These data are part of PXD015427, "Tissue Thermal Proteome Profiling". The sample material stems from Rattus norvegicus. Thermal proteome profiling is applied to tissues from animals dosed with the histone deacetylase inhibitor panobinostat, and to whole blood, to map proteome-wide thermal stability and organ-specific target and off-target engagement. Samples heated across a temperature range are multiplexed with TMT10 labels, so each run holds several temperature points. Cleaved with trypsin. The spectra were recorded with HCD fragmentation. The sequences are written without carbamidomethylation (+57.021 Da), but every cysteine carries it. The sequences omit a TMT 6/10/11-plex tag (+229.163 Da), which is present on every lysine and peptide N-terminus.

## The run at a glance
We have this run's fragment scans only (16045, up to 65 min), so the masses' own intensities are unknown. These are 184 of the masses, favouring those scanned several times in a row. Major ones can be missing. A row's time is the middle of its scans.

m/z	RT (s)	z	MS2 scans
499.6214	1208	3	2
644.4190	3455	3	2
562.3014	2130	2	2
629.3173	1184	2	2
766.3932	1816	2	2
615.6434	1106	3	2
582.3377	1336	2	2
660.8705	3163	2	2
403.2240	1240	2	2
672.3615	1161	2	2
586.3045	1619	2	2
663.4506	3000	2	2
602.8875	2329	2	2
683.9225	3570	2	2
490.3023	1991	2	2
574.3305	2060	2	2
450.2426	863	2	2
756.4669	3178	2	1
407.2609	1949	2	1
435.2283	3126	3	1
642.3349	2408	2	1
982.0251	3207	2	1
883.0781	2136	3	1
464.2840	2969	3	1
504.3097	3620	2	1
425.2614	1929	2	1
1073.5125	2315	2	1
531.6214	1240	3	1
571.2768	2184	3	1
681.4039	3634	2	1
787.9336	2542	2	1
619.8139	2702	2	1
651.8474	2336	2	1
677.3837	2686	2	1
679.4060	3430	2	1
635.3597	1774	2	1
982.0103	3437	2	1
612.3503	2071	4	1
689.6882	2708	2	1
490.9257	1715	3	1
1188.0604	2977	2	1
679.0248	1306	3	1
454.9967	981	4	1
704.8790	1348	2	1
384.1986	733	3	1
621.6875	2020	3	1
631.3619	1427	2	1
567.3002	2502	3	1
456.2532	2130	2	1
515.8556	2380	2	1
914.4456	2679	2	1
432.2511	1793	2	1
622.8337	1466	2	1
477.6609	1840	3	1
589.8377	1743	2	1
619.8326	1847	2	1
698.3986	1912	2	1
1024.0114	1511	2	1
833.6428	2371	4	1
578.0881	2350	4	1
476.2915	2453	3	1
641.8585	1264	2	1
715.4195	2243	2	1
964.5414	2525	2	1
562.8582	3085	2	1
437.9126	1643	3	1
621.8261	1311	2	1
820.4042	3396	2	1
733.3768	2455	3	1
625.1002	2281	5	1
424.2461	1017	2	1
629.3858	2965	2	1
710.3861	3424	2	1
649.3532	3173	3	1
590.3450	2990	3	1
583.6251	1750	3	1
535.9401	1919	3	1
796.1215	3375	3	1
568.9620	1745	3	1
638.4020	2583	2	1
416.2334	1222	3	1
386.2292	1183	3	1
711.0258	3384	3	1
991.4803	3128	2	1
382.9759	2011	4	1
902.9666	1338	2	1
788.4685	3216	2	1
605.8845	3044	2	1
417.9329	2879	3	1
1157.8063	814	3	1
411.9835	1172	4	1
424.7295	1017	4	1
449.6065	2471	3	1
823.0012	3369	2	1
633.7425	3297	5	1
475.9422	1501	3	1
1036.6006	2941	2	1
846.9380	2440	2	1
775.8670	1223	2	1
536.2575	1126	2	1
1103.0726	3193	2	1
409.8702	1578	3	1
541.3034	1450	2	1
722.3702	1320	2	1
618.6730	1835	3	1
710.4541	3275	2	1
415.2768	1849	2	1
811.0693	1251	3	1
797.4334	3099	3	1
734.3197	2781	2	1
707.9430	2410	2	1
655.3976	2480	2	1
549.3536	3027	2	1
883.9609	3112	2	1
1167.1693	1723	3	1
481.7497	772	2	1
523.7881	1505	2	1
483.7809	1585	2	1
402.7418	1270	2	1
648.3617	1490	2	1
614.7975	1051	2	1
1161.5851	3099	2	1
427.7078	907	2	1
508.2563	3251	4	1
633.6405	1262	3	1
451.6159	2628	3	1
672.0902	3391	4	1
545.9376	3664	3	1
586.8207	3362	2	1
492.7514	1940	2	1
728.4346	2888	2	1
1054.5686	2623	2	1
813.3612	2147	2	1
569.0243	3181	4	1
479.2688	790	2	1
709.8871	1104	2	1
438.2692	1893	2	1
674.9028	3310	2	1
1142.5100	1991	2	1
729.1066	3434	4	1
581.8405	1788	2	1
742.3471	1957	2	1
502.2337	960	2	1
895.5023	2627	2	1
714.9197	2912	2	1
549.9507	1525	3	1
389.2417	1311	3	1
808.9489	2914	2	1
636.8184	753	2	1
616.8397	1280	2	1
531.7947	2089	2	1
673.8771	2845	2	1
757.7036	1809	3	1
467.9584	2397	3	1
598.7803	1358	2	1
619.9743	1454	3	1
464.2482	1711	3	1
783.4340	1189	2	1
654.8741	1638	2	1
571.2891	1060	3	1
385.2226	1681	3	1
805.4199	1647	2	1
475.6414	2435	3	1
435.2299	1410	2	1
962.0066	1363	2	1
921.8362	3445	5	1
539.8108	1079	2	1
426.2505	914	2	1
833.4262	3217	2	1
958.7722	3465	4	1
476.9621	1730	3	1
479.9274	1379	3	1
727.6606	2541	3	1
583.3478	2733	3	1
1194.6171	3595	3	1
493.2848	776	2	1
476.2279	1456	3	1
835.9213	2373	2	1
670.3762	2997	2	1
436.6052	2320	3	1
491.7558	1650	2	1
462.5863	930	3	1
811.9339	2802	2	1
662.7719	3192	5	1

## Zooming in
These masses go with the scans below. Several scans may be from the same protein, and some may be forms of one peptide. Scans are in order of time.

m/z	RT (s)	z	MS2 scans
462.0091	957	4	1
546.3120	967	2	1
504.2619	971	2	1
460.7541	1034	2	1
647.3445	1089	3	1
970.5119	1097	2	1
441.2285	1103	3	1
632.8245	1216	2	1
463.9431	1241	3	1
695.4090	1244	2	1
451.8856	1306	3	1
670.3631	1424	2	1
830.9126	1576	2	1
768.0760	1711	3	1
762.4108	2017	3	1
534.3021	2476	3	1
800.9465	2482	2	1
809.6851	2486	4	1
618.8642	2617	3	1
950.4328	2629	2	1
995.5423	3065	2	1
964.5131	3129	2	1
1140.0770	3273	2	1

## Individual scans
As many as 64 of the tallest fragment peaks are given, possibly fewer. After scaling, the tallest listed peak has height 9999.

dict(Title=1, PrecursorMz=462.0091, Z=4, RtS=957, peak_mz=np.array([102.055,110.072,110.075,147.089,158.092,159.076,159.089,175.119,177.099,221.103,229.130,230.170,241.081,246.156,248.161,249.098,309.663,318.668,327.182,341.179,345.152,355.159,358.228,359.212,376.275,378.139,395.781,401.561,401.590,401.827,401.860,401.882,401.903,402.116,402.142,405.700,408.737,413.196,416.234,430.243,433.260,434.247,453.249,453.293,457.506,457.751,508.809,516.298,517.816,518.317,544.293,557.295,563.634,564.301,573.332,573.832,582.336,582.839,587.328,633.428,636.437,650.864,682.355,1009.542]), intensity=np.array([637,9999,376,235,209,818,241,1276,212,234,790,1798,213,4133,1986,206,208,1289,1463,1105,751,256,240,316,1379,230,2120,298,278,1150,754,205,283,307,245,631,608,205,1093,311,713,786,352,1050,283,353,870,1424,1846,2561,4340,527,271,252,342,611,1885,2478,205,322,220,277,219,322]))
Fragment ions:
- 110.072: imm(H)
- 544.293: b3
- 518.317: y5++ isotope
- 582.839: y6++ isotope
- 395.781: y3++
- 582.336: y6++
- 517.816: y5++
- 230.170: cleaved tag
- 516.298: a3
- 376.275: y1
- 341.179: b4++
- 416.234: b2
- 453.293: y4++
- 508.809: y5-H2O++
- 434.247: y7+++
- 102.055: imm(E)
- 405.700: b5++
- 573.832: y6-H2O++ isotope
- 573.332: y6-H2O++
- 359.212: b1
- 457.506: parent-NH3++++
- 650.864: y7++
Likeliest peptide: EGQHEEDGKK as its M+1 isotope
Assignment confidence: secure, 99%
From: High mobility group nucleosome-binding domain-containing protein 5 (Hmgn5, B4F777)

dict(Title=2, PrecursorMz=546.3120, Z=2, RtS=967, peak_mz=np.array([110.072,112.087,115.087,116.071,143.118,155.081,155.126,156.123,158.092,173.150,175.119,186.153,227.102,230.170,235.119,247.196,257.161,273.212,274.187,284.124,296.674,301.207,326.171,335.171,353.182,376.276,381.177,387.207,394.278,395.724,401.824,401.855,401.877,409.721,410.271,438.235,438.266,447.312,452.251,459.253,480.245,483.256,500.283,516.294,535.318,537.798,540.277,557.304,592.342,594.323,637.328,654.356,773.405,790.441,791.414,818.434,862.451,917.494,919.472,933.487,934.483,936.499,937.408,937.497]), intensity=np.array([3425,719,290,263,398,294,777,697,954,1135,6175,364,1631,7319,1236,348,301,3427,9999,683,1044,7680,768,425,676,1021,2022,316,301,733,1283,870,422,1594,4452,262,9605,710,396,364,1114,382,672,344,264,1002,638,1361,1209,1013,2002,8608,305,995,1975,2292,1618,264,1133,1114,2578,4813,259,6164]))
Fragment ions:
- 274.187: y2
- 438.266: b2
- 654.356: y6
- 301.207: b1
- 230.170: cleaved tag
- 175.119: y1
- 410.271: a2
- 273.212: a1
- 110.072: imm(H)
- 818.434: b6
- 381.177: internal PGPE
- 637.328: y6-NH3
- 791.414: y7
- 227.102: internal PE
- 409.721: b6++
- 557.304: y5
- 235.119: internal HP
- 592.342: b4
- 480.245: internal PGPEV
- 296.674: b4++
- 537.798: parent-NH3++
- 790.441: a6
- 158.092: y1-NH3
- 326.171: internal PEV
- 112.087: imm(R-NH3)
- 284.124: internal GPE
- 500.283: y4
- 540.277: y5-NH3
- 483.256: y4-NH3
- 459.253: b7++
- 387.207: y7-H2O++
- 773.405: y7-H2O
- 257.161: y2-NH3
- 155.081: internal PG
- 535.318: b3
Likeliest peptide: AHPGPEVR
Assignment confidence: secure, 99%
From: RNA polymerase II subunit A C-terminal domain phosphatase (Ctdp1, A0A0G2K0J7)

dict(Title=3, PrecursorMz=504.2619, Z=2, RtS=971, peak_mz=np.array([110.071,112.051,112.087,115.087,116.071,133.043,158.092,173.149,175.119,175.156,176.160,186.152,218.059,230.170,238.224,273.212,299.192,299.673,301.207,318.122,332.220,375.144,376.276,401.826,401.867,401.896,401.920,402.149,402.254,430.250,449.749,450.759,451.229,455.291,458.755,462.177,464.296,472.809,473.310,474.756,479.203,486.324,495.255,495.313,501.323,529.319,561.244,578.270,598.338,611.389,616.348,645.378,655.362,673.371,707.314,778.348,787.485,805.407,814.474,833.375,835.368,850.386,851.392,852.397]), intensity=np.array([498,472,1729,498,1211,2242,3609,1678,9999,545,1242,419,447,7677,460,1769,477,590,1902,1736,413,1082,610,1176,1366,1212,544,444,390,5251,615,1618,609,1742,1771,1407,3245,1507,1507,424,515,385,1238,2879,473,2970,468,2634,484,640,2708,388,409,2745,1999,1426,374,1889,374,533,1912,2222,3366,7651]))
Fragment ions:
- 175.119: y1
- 230.170: cleaved tag
- 430.250: b2
- 158.092: y1-NH3
- 529.319: b3
- 673.371: b5
- 616.348: b4
- 578.270: y5
- 133.043: imm(C(cam))
- 707.314: y6
- 301.207: b1
- 273.212: a1
- 318.122: y2-NH3
- 112.087: imm(R-NH3)
- 462.177: y4-NH3
- 495.255: parent-H2O++
- 375.144: y3-NH3
- 479.203: y4
- 598.338: b4-H2O
- 501.323: a3
- 561.244: y5-NH3
- 218.059: internal GC
- 655.362: b5-H2O
- 402.254: a2
- 645.378: a5
Likeliest peptide: AEVSGCR
Assignment confidence: probable, 95%
From: tRNA (guanine(27)-N(2))-dimethyltransferase (Trmt1l, Q496Z9)

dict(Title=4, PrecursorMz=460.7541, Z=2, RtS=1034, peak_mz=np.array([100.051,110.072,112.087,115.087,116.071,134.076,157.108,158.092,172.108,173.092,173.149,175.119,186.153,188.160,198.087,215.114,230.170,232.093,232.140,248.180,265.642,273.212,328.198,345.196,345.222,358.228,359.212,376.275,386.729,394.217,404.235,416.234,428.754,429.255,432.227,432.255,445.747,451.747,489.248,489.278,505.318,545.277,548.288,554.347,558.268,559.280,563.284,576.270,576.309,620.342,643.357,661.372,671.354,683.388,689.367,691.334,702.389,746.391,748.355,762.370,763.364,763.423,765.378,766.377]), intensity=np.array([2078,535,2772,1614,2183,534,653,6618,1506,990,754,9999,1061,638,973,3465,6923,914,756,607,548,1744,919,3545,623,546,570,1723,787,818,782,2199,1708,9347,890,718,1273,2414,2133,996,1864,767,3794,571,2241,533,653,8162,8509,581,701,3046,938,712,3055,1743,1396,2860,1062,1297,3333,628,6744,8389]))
Fragment ions:
- 175.119: y1
- 576.309: y6
- 230.170: cleaved tag
- 158.092: y1-NH3
- 345.196: b1
- 215.114: y2-NH3
- 689.367: b5
- 661.372: a5
- 746.391: b6
- 112.087: imm(R-NH3)
- 451.747: parent-H2O++
- 558.268: b4-H2O
- 489.248: b3
- 489.278: y5
- 671.354: b5-H2O
- 328.198: y3-NH3
- 232.093: internal SGS
- 432.227: b2
- 404.235: a2
- 232.140: y2
- 432.255: y4
- 157.108: y1-H2O
- 345.222: y3
- 559.280: y6-NH3
Likeliest peptide: DSGSLGR
Assignment confidence: secure, 99%
From: AP-3 complex subunit mu-2 (Ap3m2, P53678)

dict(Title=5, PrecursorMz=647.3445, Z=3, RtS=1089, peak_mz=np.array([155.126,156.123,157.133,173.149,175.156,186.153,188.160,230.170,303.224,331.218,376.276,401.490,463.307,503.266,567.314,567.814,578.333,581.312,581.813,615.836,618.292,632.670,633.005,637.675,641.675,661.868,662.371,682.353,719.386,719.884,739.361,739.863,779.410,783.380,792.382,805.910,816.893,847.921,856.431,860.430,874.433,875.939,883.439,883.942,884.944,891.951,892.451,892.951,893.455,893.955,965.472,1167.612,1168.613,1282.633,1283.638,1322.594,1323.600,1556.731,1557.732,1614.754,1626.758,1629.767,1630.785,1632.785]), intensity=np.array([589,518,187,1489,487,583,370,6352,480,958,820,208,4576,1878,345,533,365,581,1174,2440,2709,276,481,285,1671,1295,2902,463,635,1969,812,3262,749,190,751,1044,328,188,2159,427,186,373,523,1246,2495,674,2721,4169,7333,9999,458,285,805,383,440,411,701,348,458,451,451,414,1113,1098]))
Fragment ions:
- 230.170: cleaved tag
- 463.307: y2
- 618.292: b4
- 503.266: b3
- 661.868: y8++
- 331.218: b1
- 376.276: y1
- 739.361: b10++
- 779.410: y5
- 719.386: y9++
- 581.312: b7++
- 303.224: a1
- 965.472: y7
- 578.333: y3
Likeliest peptide: TGDDKGESNDSK
Assignment confidence: secure, 99%
From: Tyrosine-protein phosphatase non-receptor type 11 (Ptpn11, P41499)

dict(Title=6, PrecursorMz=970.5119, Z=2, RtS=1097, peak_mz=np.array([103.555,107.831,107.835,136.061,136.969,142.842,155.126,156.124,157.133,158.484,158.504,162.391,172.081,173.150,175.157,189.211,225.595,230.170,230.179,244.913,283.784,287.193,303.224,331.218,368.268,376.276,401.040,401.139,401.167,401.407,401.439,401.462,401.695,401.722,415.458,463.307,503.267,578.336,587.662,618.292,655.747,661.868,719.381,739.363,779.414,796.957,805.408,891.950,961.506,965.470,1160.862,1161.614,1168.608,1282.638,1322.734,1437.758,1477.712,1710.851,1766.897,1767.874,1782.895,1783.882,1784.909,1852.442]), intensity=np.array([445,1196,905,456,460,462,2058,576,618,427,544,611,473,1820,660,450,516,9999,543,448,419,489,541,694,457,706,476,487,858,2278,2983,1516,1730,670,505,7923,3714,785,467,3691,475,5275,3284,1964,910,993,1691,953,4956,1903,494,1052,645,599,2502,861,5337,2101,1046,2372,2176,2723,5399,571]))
The same neutral mass as scan 5, at another charge and at about the same time. Recurring here: scan 5's b10++, y1, y2, y3, y5, y7, y8++ and y9++.
Fragment ions:
- 230.170: cleaved tag
- 463.307: y2
- 1477.712: b10
- 661.868: y8++
- 961.506: parent-H2O++
- 503.267: b3
- 618.292: b4
- 719.381: y9++
- 1322.734: y8
- 739.363: b10++
- 965.470: y7
- 805.408: y11++
- 1161.614: b7
- 779.414: y5
- 1437.758: y9
- 578.336: y3
- 376.276: y1
- 331.218: b1
- 303.224: a1
Likeliest peptide: TGDDKGESNDSK
Assignment confidence: secure, 99%
From: Tyrosine-protein phosphatase non-receptor type 11 (Ptpn11, P41499)

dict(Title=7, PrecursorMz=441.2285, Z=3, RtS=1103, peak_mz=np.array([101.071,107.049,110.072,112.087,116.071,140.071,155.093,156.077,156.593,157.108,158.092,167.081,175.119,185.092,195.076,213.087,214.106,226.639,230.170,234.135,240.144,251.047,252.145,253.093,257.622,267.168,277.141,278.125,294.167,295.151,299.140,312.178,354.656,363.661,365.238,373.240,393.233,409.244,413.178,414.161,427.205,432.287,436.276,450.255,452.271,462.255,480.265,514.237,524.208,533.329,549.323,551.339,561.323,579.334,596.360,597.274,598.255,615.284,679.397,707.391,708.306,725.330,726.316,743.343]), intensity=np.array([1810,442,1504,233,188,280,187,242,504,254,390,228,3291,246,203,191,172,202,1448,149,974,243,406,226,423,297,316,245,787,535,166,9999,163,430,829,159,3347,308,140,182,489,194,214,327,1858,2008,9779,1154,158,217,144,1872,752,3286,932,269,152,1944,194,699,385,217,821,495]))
Fragment ions:
- 312.178: y2
- 480.265: b2
- 393.233: b1
- 175.119: y1
- 579.334: b3
- 462.255: b2-H2O
- 615.284: y5
- 551.339: a3
- 452.271: a2
- 101.071: imm(Q)
- 110.072: imm(H)
- 230.170: cleaved tag
- 514.237: y4
- 365.238: a1
- 726.316: y6-NH3
- 294.167: y2-H2O
- 561.323: b3-H2O
- 707.391: b4
- 295.151: y2-NH3
- 156.593: y2++
- 743.343: y6
- 427.205: y3
- 363.661: y6-NH3++
- 257.622: y4++
- 158.092: y1-NH3
- 597.274: y5-H2O
- 157.108: y1-H2O
- 112.087: imm(R-NH3)
- 253.093: internal DH
- 725.330: y6-H2O
- 679.397: a4
- 214.106: y3++
- 299.140: y5-H2O++
- 598.255: y5-NH3
Likeliest peptide: YSVQTSDHR
Assignment confidence: secure, 99%
From: Fascin (Fscn1, P85845)

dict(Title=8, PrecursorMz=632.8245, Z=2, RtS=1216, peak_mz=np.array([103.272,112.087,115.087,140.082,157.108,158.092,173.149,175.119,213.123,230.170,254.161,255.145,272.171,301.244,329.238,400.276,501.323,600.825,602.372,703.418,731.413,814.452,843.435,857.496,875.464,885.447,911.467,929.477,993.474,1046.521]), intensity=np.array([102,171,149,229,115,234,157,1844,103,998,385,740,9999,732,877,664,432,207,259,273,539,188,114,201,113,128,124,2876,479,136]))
Fragment ions:
- 272.171: y2
- 929.477: b7-CH4SO
- 175.119: y1
- 230.170: cleaved tag
- 329.238: b1
- 255.145: y2-NH3
- 301.244: a1
- 400.276: b2
- 731.413: b5
- 993.474: b7
- 501.323: b3
- 254.161: y2-H2O
- 703.418: a5
- 602.372: b4
- 158.092: y1-NH3
- 600.825: parent-CH4SO++
- 814.452: b6-CH4SO
- 112.087: imm(R-NH3)
- 157.108: y1-H2O
Likeliest peptide: VATTEM[+15.9949]DPR
Assignment confidence: secure, 99%
From: RCG25289 (Epm2aip1, A6I3J2)

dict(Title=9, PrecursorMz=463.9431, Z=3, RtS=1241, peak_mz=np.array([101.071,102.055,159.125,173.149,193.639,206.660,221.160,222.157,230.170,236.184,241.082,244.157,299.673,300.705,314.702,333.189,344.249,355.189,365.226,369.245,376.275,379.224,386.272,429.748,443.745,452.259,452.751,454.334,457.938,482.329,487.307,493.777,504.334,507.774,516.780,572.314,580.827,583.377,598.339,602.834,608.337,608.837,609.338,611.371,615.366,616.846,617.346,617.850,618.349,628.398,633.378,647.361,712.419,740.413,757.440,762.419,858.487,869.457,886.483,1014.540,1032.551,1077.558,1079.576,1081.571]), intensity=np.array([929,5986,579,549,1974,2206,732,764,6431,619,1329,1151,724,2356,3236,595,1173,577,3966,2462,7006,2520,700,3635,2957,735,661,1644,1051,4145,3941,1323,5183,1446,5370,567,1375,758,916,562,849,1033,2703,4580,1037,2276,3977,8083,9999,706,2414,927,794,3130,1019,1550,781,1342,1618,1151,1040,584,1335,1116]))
Fragment ions:
- 376.275: y1
- 230.170: cleaved tag
- 102.055: imm(E)
- 504.334: y2
- 611.371: b3-NH3
- 482.329: b2-NH3
- 487.307: y2-NH3
- 314.702: b3++
- 740.413: b4-NH3
- 443.745: b5++
- 379.224: b4++
- 633.378: y3
- 193.639: b1++
- 886.483: b5
- 762.419: y4
- 507.774: b6++
- 869.457: b5-NH3
- 244.157: y2-NH3++
- 1014.540: b6
- 457.938: parent-H2O+++
- 615.366: y3-H2O
- 757.440: b4
- 101.071: imm(Q)
- 858.487: a5
- 628.398: b3
- 386.272: b1
Likeliest peptide: RIEEEQK
Assignment confidence: probable, 85%
Alternative assignments: RLEEEQK [outside chance, 15%]
From: Tyrosine-protein phosphatase non-receptor type 11 (Ptpn11, P41499) (or a close relative)

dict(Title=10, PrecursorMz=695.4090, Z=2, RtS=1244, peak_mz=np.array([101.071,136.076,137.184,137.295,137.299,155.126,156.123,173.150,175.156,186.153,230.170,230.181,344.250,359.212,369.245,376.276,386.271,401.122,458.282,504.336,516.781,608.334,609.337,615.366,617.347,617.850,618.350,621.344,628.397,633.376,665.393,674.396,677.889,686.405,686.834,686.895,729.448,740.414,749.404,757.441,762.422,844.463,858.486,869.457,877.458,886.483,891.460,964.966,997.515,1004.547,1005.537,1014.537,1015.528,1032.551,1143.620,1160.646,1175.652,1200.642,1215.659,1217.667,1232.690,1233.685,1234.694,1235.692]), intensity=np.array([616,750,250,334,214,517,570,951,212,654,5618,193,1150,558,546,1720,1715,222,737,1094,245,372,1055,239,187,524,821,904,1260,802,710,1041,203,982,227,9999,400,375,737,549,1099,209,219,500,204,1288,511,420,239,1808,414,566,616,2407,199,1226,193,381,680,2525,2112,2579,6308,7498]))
Same neutral mass as scan 9, in a different charge state and at about the same time. The peaks in common include that scan's b3, b4, b5, b6, y1, y2, y3 and y4.
Fragment ions:
- 686.895: parent-NH3++
- 230.170: cleaved tag
- 1004.547: y6
- 376.276: y1
- 386.271: b1
- 886.483: b5
- 628.397: b3
- 762.422: y4
- 504.336: y2
- 686.405: parent-H2O++
- 633.376: y3
- 101.071: imm(Q)
- 1014.537: b6
- 757.441: b4
- 891.460: y5
- 869.457: b5-NH3
- 729.448: a4
- 740.414: b4-NH3
- 615.366: y3-H2O
- 997.515: b6-NH3
- 858.486: a5
Likeliest peptide: RIEEEQK
Assignment confidence: probable, 85%
Alternative assignments: RLEEEQK [outside chance, 15%]
From: Tyrosine-protein phosphatase non-receptor type 11 (Ptpn11, P41499) (or a close relative)

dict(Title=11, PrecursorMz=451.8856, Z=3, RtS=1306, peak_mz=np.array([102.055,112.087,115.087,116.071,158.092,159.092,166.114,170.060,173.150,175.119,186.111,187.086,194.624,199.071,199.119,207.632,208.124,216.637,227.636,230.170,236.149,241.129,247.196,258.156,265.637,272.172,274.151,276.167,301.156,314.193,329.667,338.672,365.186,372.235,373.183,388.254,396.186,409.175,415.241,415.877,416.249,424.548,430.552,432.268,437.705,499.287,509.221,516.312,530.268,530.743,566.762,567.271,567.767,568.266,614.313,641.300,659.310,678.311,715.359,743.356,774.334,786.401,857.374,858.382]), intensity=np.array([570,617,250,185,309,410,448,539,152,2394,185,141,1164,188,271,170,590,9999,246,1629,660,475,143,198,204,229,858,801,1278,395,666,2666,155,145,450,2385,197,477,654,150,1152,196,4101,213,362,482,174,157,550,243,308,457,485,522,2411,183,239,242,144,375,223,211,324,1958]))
Fragment ions:
- 216.637: y3++
- 430.552: parent-CH4SO+++
- 338.672: y5++
- 614.313: b3-CH4SO
- 175.119: y1
- 388.254: a1
- 858.382: b5-CH4SO
- 230.170: cleaved tag
- 416.249: b1
- 274.151: y4++
- 329.667: y5-H2O++
- 415.241: y3-NH3
- 112.087: imm(R-NH3)
- 208.124: y3-NH3++
- 102.055: imm(E)
- 530.268: y4-NH3
- 499.287: b2-CH4SO
- 373.183: internal DTR
- 166.114: y2++
- 159.092: imm(W)
- 314.193: y2-NH3
- 743.356: b4-CH4SO
- 158.092: y1-NH3
- 678.311: b3
- 659.310: y5-NH3
- 774.334: y6-NH3
- 432.268: y3
- 265.637: y4-NH3++
- 258.156: internal TR
- 396.186: y6++
- 207.632: y3-H2O++
Likeliest peptide: WM[+15.9949]DEDTRR
Assignment confidence: secure, 99%
From: Endothelin-converting enzyme 1 (Ece1, P42893)

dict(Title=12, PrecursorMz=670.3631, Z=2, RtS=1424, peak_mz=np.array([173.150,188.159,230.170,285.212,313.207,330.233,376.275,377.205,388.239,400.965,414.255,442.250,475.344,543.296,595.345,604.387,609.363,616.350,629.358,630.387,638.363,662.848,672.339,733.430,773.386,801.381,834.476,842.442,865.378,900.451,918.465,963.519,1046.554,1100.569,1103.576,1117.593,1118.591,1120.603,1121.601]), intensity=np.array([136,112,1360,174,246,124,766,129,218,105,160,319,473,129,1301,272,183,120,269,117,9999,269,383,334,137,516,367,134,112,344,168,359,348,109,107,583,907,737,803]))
Fragment ions:
- 638.363: parent-CH4SO++
- 230.170: cleaved tag
- 376.275: y1
- 801.381: b5-CH4SO
- 475.344: y2
- 672.339: b4-CH4SO
- 834.476: y5
- 963.519: y6
- 900.451: b6-CH4SO
- 733.430: y4
- 442.250: b2-CH4SO
- 604.387: y3
- 543.296: b3-CH4SO
- 377.205: b1
- 865.378: b5
Likeliest peptide: M[+15.9949]ETEEVK
Assignment confidence: probable, 90%
From: High mobility group nucleosome-binding domain-containing protein 5 (Hmgn5, B4F777)

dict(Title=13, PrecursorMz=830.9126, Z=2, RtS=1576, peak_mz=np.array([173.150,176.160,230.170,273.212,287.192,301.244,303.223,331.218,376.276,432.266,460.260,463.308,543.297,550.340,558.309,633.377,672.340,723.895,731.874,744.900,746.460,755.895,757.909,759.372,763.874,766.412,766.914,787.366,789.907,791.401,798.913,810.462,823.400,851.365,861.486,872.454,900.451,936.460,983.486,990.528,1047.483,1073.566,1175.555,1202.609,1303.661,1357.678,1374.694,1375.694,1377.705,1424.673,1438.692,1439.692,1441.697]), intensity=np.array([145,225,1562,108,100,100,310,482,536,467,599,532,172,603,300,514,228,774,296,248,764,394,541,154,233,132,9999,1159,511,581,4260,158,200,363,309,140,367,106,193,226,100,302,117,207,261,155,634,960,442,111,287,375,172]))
Fragment ions:
- 798.913: parent-CH4SO++
- 230.170: cleaved tag
- 787.366: b5-CH4SO
- 746.460: y5-CH4SO
- 550.340: y3
- 460.260: b2
- 376.276: y1
- 463.308: y2
- 633.377: y4-CH4SO
- 331.218: b1
- 432.266: a2
- 900.451: b6-CH4SO
- 851.365: b5
- 303.223: a1
- 861.486: y6-CH4SO
- 672.340: b4-CH4SO
- 990.528: y7-CH4SO
- 543.297: b3-CH4SO
- 810.462: y5
- 1047.483: b7-CH4SO
Likeliest peptide: TEM[+15.9949]EDLM[+15.9949]SSK
Assignment confidence: probable, 90%
From: Myosin-9 (Myh9, Q62812)

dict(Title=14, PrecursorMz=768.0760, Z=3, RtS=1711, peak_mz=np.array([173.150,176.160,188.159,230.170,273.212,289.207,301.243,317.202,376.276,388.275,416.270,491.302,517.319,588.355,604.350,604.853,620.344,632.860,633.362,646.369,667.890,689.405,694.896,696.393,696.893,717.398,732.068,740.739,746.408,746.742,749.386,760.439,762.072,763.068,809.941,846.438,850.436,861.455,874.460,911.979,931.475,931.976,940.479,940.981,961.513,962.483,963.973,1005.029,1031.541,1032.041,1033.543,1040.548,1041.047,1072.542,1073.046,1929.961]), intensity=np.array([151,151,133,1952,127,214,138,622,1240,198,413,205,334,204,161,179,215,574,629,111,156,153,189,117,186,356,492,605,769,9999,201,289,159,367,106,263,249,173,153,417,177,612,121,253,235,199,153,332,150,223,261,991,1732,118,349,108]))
Fragment ions:
- 746.742: parent-CH4SO+++ isotope
- 230.170: cleaved tag
- 376.276: y1
- 746.408: parent-CH4SO+++
- 317.202: b1
- 416.270: b2
- 717.398: b5
- 517.319: b3
- 846.438: b6
- 850.436: y5
- 620.344: y3
- 289.207: a1
- 491.302: y2
- 588.355: b4
- 749.386: y4
- 388.275: a2
- 604.853: y6++ isotope
- 604.350: y6++
- 762.072: parent-NH3+++
- 689.405: a5
Likeliest peptide: SVTAEETM[+15.9949]KTEEDK as its M+1 isotope
Assignment confidence: secure, 99%
From: Solute carrier organic anion transporter family member (Slco2a1, A0ABK0LZZ1)

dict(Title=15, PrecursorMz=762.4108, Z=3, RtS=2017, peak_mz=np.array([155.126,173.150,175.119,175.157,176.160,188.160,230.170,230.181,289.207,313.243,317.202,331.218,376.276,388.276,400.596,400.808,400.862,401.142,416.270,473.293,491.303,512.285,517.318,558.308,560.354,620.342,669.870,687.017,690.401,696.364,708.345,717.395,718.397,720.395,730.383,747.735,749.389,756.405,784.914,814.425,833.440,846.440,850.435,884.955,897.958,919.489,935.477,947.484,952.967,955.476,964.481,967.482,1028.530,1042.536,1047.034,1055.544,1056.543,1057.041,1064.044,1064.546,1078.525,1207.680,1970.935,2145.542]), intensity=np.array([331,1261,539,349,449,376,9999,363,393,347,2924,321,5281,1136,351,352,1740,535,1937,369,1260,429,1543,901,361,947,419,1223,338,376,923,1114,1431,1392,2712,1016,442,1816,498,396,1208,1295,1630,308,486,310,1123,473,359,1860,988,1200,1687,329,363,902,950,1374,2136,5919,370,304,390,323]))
Fragment ions:
- 230.170: cleaved tag
- 376.276: y1
- 317.202: b1
- 416.270: b2
- 955.476: b13++
- 756.405: parent-H2O+++
- 850.435: y5
- 517.318: b3
- 718.397: b9++
- 720.395: y8++
- 846.440: b6
- 491.303: y2
- 833.440: b11++
- 388.276: a2
- 935.477: y12++
- 717.395: b5
- 620.342: y3
- 784.914: y9++
- 897.958: b12++
- 947.484: b7
- 749.389: y4
- 669.870: y7++
- 289.207: a1
- 1078.525: b8
- 473.293: y2-H2O
- 919.489: a7
- 884.955: y11++
Likeliest peptide: SVTAEETMKTEEDK
Assignment confidence: secure, 99%
From: Solute carrier organic anion transporter family member (Slco2a1, A0ABK0LZZ1)

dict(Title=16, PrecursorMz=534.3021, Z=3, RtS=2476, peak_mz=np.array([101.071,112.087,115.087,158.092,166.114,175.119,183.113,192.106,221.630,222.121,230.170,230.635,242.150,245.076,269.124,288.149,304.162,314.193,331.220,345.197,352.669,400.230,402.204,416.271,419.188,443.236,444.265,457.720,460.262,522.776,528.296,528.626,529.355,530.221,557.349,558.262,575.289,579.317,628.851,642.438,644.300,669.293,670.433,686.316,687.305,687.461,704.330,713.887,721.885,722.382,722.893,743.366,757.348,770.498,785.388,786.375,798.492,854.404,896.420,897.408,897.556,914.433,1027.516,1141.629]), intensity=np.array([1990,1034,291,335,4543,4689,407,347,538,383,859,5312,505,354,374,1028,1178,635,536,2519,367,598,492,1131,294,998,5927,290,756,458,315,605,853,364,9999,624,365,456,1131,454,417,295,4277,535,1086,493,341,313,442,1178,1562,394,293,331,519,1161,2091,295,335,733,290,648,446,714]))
Fragment ions:
- 557.349: b3
- 444.265: b2
- 230.635: y3++
- 175.119: y1
- 166.114: y2++
- 670.433: b4
- 345.197: b1
- 798.492: b5
- 101.071: imm(Q)
- 786.375: y6-NH3
- 416.271: a2
- 628.851: y10++
- 687.305: y5-NH3
- 112.087: imm(R-NH3)
- 288.149: y4++
- 443.236: y3-NH3
- 230.170: cleaved tag
- 529.355: a3
- 460.262: y3
- 1141.629: b8
- 914.433: y7-NH3
- 314.193: y2-NH3
- 558.262: y4-NH3
- 528.626: parent-NH3+++
- 221.630: y3-H2O++
- 331.220: y2
- 686.316: y5-H2O
- 785.388: y6-H2O
- 242.150: internal LQ
- 402.204: y6++
- 522.776: y8++
- 579.317: y9++
- 642.438: a4
- 1027.516: y8-NH3
- 222.121: y3-NH3++
- 352.669: y5++
- 575.289: y4
- 530.221: internal EDER
- 245.076: internal ED
- 704.330: y5
- 158.092: y1-NH3
- 770.498: a5
- 528.296: parent-H2O+++
- 713.887: b10++
- 897.556: b6
- 457.720: y7-NH3++
Likeliest peptide: DVLLQVEDERR
Assignment confidence: secure, 99%
From: Myosin-9 (Myh9, Q62812)

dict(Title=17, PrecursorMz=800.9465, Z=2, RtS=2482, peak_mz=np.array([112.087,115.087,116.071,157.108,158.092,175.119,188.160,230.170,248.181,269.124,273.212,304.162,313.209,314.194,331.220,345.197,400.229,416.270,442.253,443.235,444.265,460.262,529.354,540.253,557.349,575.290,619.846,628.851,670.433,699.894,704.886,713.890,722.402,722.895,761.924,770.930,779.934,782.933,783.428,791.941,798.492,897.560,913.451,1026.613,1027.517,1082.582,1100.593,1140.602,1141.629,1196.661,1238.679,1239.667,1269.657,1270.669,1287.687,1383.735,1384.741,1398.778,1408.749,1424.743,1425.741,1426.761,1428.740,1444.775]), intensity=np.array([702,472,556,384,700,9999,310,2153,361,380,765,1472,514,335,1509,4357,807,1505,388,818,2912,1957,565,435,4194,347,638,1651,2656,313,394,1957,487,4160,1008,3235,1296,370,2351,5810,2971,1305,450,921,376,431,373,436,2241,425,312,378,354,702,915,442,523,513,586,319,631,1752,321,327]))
Same neutral mass as scan 16, in a different charge state and at about the same time. The peaks in common include that scan's b6, b8, b10++, y1, y2, y3, y4 and y10++.
Fragment ions:
- 175.119: y1
- 791.941: parent-H2O++
- 345.197: b1
- 557.349: b3
- 798.492: b5
- 444.265: b2
- 670.433: b4
- 1141.629: b8
- 230.170: cleaved tag
- 460.262: y3
- 713.890: b10++
- 1426.761: b10
- 628.851: y10++
- 331.220: y2
- 416.270: a2
- 897.560: b6
- 443.235: y3-NH3
- 112.087: imm(R-NH3)
- 1270.669: b9
- 158.092: y1-NH3
- 619.846: y10-H2O++
- 529.354: a3
- 313.209: y2-H2O
- 1398.778: a10
- 913.451: y7-H2O
- 1140.602: y9-NH3
- 704.886: b10-H2O++
- 442.253: y3-H2O
- 157.108: y1-H2O
- 1239.667: y10-NH3
- 1027.517: y8-NH3
- 575.290: y4
- 314.194: y2-NH3
- 1238.679: y10-H2O
Likeliest peptide: DVLLQVEDERR
Assignment confidence: secure, 99%
From: Myosin-9 (Myh9, Q62812)

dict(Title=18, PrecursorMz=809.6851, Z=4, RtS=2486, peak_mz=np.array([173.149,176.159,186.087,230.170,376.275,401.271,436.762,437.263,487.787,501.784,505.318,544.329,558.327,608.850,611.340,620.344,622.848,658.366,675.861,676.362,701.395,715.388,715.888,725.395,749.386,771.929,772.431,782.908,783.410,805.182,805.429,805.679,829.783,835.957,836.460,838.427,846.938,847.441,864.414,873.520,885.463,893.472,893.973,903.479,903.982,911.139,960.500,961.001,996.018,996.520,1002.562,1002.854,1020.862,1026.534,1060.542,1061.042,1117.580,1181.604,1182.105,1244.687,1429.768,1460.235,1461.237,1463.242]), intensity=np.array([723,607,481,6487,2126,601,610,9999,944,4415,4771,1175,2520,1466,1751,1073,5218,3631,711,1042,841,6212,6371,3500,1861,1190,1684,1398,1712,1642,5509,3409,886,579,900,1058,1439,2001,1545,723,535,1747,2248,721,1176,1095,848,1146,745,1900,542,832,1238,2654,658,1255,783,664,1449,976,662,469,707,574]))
Fragment ions:
- 437.263: b4++
- 230.170: cleaved tag
- 715.888: b9++ isotope
- 715.388: b9++
- 805.429: parent-NH3++++ isotope
- 622.848: b7++
- 505.318: y2
- 501.784: b5++
- 658.366: b8++
- 725.395: y8++
- 805.679: parent-NH3++++ 2nd isotope
- 558.327: b6++
- 893.973: b12++ isotope
- 376.275: y1
- 847.441: y10++ isotope
- 996.520: y13++ isotope
- 749.386: y4
- 611.340: y6++
- 893.472: b12++
- 783.410: y9++ isotope
- 772.431: b10++ isotope
- 805.182: parent-NH3++++
- 864.414: y5
- 1182.105: y16++ isotope
- 846.938: y10++
- 782.908: y9++
- 1061.042: y14++ isotope
- 771.929: b10++
- 903.982: y11++ isotope
- 961.001: y12++ isotope
- 620.344: y3
- 838.427: y10-NH3++
- 676.362: y7++ isotope
- 1244.687: b7
- 836.460: b11++ isotope
- 960.500: y12++
- 996.018: y13++
- 873.520: b4
- 903.479: y11++
- 675.861: y7++
- 1181.604: y16++
- 1429.768: b9
- 1060.542: y14++
- 835.957: b11++
- 1002.562: b5
- 186.087: internal AN
Likeliest peptide: GKNDELEANIQDVEKDEDEK as its M+1 isotope
Assignment confidence: probable, 90%
From: High mobility group nucleosome-binding domain-containing protein 5 (Hmgn5, B4F777)

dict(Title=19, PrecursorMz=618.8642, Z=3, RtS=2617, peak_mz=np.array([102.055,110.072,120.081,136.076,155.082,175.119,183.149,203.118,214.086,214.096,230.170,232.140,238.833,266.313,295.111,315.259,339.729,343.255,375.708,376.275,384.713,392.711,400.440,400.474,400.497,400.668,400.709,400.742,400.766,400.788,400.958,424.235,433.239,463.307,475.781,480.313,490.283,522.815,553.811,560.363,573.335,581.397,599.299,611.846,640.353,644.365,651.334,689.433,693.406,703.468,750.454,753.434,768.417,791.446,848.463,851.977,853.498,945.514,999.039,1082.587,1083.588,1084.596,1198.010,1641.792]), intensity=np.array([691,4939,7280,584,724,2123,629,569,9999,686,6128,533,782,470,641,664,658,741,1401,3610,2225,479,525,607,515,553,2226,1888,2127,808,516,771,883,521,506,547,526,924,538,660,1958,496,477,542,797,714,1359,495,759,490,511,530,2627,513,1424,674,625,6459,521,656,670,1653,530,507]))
Fragment ions: nothing assigned
Likeliest peptide: no confident match

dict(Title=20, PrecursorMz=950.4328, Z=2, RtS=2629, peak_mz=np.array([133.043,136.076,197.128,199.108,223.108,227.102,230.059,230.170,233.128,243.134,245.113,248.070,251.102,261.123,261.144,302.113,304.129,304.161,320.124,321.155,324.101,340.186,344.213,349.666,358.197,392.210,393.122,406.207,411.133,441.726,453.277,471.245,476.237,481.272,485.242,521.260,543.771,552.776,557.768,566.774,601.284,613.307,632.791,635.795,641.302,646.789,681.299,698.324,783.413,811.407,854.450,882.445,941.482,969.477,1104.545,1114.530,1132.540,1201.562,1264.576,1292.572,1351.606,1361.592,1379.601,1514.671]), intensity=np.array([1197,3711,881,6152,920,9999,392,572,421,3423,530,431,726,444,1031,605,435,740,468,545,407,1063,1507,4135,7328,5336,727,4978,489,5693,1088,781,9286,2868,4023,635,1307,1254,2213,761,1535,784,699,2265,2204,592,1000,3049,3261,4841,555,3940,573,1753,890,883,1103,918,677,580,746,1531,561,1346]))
Fragment ions:
- 227.102: internal PE
- 476.237: b7-H2O++
- 358.197: y3
- 199.108: internal PE-CO
- 811.407: b5
- 485.242: b7++
- 882.445: b6
- 136.076: imm(Y)
- 243.134: y2-H2O
- 783.413: a5
- 698.324: b4
- 481.272: b2
- 557.768: b8-H2O++
- 641.302: b3
- 969.477: b7
- 1361.592: b10-H2O
- 344.213: b1
- 133.043: imm(C(cam))
- 1132.540: b8
- 453.277: a2
- 340.186: y3-H2O
- 261.144: y2
- 681.299: b4-NH3
- 223.108: internal SY-CO
- 1104.545: a8
- 1114.530: b8-H2O
- 613.307: a3
- 566.774: b8++
- 1351.606: a10
- 393.122: internal SYC-H2O
- 251.102: internal SY
- 1264.576: a9
- 521.260: y4
- 646.789: b9++
- 1292.572: b9
- 941.482: a7
- 230.170: cleaved tag
- 1379.601: b10
- 854.450: a6
- 411.133: internal SYC
- 261.123: internal YP
- 248.070: internal CS
- 233.128: internal YP-CO
- 324.101: internal YC
- 230.059: internal CS-H2O
Likeliest peptide: NHCGIASYCSYPEI
Assignment confidence: secure, 99%
From: Cathepsin S (Ctss, Q02765)

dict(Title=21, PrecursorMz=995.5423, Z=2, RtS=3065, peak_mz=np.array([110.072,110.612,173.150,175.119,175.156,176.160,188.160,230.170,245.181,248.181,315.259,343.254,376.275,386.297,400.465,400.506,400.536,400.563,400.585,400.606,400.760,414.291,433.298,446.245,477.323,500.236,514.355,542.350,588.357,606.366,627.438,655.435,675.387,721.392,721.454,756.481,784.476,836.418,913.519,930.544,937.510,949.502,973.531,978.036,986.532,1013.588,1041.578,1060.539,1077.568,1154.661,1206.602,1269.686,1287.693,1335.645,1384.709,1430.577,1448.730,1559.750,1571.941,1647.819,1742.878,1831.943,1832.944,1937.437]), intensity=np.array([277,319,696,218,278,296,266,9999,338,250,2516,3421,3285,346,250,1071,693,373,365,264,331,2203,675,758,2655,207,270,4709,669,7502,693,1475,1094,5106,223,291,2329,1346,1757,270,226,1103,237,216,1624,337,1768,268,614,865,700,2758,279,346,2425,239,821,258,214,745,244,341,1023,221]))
Fragment ions:
- 230.170: cleaved tag
- 606.366: y3
- 721.392: y4
- 542.350: b3
- 343.254: b1
- 376.275: y1
- 1269.686: b9
- 477.323: y2
- 315.259: a1
- 1384.709: b10
- 784.476: b5
- 414.291: b2
- 1041.578: b7
- 913.519: b6
- 986.532: parent-H2O++
- 655.435: b4
- 836.418: y5
- 949.502: y6
- 1154.661: b8
- 1448.730: y10
- 1647.819: y12
- 1206.602: y8
- 627.438: a4
- 588.357: y3-H2O
- 1077.568: y7
- 1335.645: y9
- 386.297: a2
- 1013.588: a7
- 756.481: a5
- 514.355: a3
- 1060.539: y7-NH3
- 1559.750: y11-NH3
- 500.236: internal QLEE
Likeliest peptide: IAQLEEQLDN[+0.9840]ETK
Assignment confidence: secure, 99%
From: Myosin-9 (Myh9, Q62812)

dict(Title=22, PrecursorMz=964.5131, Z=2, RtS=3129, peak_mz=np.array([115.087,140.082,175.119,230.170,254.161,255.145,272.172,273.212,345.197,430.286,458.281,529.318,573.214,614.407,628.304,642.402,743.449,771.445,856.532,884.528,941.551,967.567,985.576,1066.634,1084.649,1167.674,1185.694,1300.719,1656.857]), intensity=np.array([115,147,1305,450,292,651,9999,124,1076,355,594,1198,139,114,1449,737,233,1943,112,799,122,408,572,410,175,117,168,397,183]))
Fragment ions:
- 272.172: y2
- 771.445: b5
- 628.304: y6
- 175.119: y1
- 529.318: b3
- 345.197: b1
- 884.528: b6
- 642.402: b4
- 255.145: y2-NH3
- 458.281: b2
- 985.576: b7
- 230.170: cleaved tag
- 1066.634: b8-H2O
- 967.567: b7-H2O
- 1300.719: b10
- 430.286: a2
- 254.161: y2-H2O
- 743.449: a5
- 1656.857: b14
- 1084.649: b8
- 1185.694: b9
- 1167.674: b9-H2O
- 614.407: a4
- 856.532: a6
Likeliest peptide: DIALEITVTN[+0.9840]GPSDPR
Assignment confidence: secure, 99%
From: Integrin subunit alpha 6 (Itga6, A0ABK0LL92)

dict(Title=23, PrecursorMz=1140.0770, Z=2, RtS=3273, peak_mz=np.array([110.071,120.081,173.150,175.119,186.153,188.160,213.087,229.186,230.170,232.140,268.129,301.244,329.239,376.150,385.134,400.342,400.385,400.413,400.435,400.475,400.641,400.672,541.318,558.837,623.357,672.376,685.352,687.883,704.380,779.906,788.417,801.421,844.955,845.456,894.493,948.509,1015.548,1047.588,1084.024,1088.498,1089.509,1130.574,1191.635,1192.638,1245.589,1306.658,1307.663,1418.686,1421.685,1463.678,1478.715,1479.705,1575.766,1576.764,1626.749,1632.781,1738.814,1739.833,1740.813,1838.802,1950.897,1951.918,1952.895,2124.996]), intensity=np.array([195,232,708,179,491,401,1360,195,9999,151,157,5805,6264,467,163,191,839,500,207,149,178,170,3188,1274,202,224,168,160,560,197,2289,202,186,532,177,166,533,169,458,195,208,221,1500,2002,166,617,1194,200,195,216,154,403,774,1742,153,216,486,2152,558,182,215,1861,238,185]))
Fragment ions:
- 230.170: cleaved tag
- 329.239: b1
- 301.244: a1
- 541.318: b3
- 1192.638: y11 isotope
- 1191.635: y11
- 1575.766: y15
- 1306.658: y12
- 704.380: b4
- 1738.814: y16
- 376.150: internal PDY
- 120.081: imm(F)
- 1950.897: y18
- 1089.509: b8 isotope
- 801.421: b5
- 1421.685: y13
- 1088.498: b8
- 1047.588: y9
- 685.352: y6-NH3
- 948.509: y8
- 385.134: internal PGDD
- 1478.715: b12
Likeliest peptide: VPDYPGDDGSVFVRPSTEL
Assignment confidence: secure, 99%
From: Prostaglandin G/H synthase 1 (Ptgs1, Q63921)

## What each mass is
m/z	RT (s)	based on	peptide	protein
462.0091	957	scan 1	EGQHEEDGKK as its M+1 isotope	Hmgn5
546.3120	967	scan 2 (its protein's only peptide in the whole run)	AHPGPEVR	Ctdp1 (rests on one peptide)
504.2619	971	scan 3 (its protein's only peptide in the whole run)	AEVSGCR	Trmt1l (rests on one peptide)
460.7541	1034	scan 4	DSGSLGR	Ap3m2
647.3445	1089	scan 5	TGDDKGESNDSK	Ptpn11
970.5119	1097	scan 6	TGDDKGESNDSK	Ptpn11
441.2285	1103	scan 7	YSVQTSDHR	Fscn1
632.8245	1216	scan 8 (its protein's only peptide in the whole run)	VATTEM[+15.9949]DPR	Epm2aip1 (rests on one peptide)
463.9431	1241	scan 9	RIEEEQK	Ptpn11 (or a close relative)
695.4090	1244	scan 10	RIEEEQK	Ptpn11 (or a close relative)
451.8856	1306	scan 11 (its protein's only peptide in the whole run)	WM[+15.9949]DEDTRR	Ece1 (rests on one peptide)
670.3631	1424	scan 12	M[+15.9949]ETEEVK	Hmgn5
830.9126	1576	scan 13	TEM[+15.9949]EDLM[+15.9949]SSK	Myh9
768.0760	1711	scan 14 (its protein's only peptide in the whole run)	SVTAEETM[+15.9949]KTEEDK as its M+1 isotope	Slco2a1 (rests on one peptide)
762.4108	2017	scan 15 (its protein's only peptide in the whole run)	SVTAEETMKTEEDK	Slco2a1 (rests on one peptide)
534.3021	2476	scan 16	DVLLQVEDERR	Myh9
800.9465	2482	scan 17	DVLLQVEDERR	Myh9
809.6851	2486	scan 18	GKNDELEANIQDVEKDEDEK as its M+1 isotope	Hmgn5
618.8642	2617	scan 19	unlabelled	-
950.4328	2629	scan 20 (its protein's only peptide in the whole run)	NHCGIASYCSYPEI	Ctss (rests on one peptide)
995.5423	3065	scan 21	IAQLEEQLDN[+0.9840]ETK	Myh9
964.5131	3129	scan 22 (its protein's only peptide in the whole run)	DIALEITVTN[+0.9840]GPSDPR	Itga6 (rests on one peptide)
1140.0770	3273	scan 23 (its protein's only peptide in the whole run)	VPDYPGDDGSVFVRPSTEL	Ptgs1 (rests on one peptide)

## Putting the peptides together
- Scans 1, 12 and 18: 3 peptides of High mobility group nucleosome-binding domain-containing protein 5 (Hmgn5, B4F777). These scans cover residues 92-98, 120-139 and 370-379 of its 429 residues.
- Scans 5, 6, 9 and 10: 2 peptides of Tyrosine-protein phosphatase non-receptor type 11 (Ptpn11, P41499). These scans cover residues 153-164 and 528-534 of its 593 residues. 1 of the peptides could also come from a close relative.
- Scans 13, 16, 17 and 21: 3 peptides of Myosin-9 (Myh9, Q62812). These scans cover residues 1505-1514, 1817-1829 and 1847-1857 of its 1961 residues.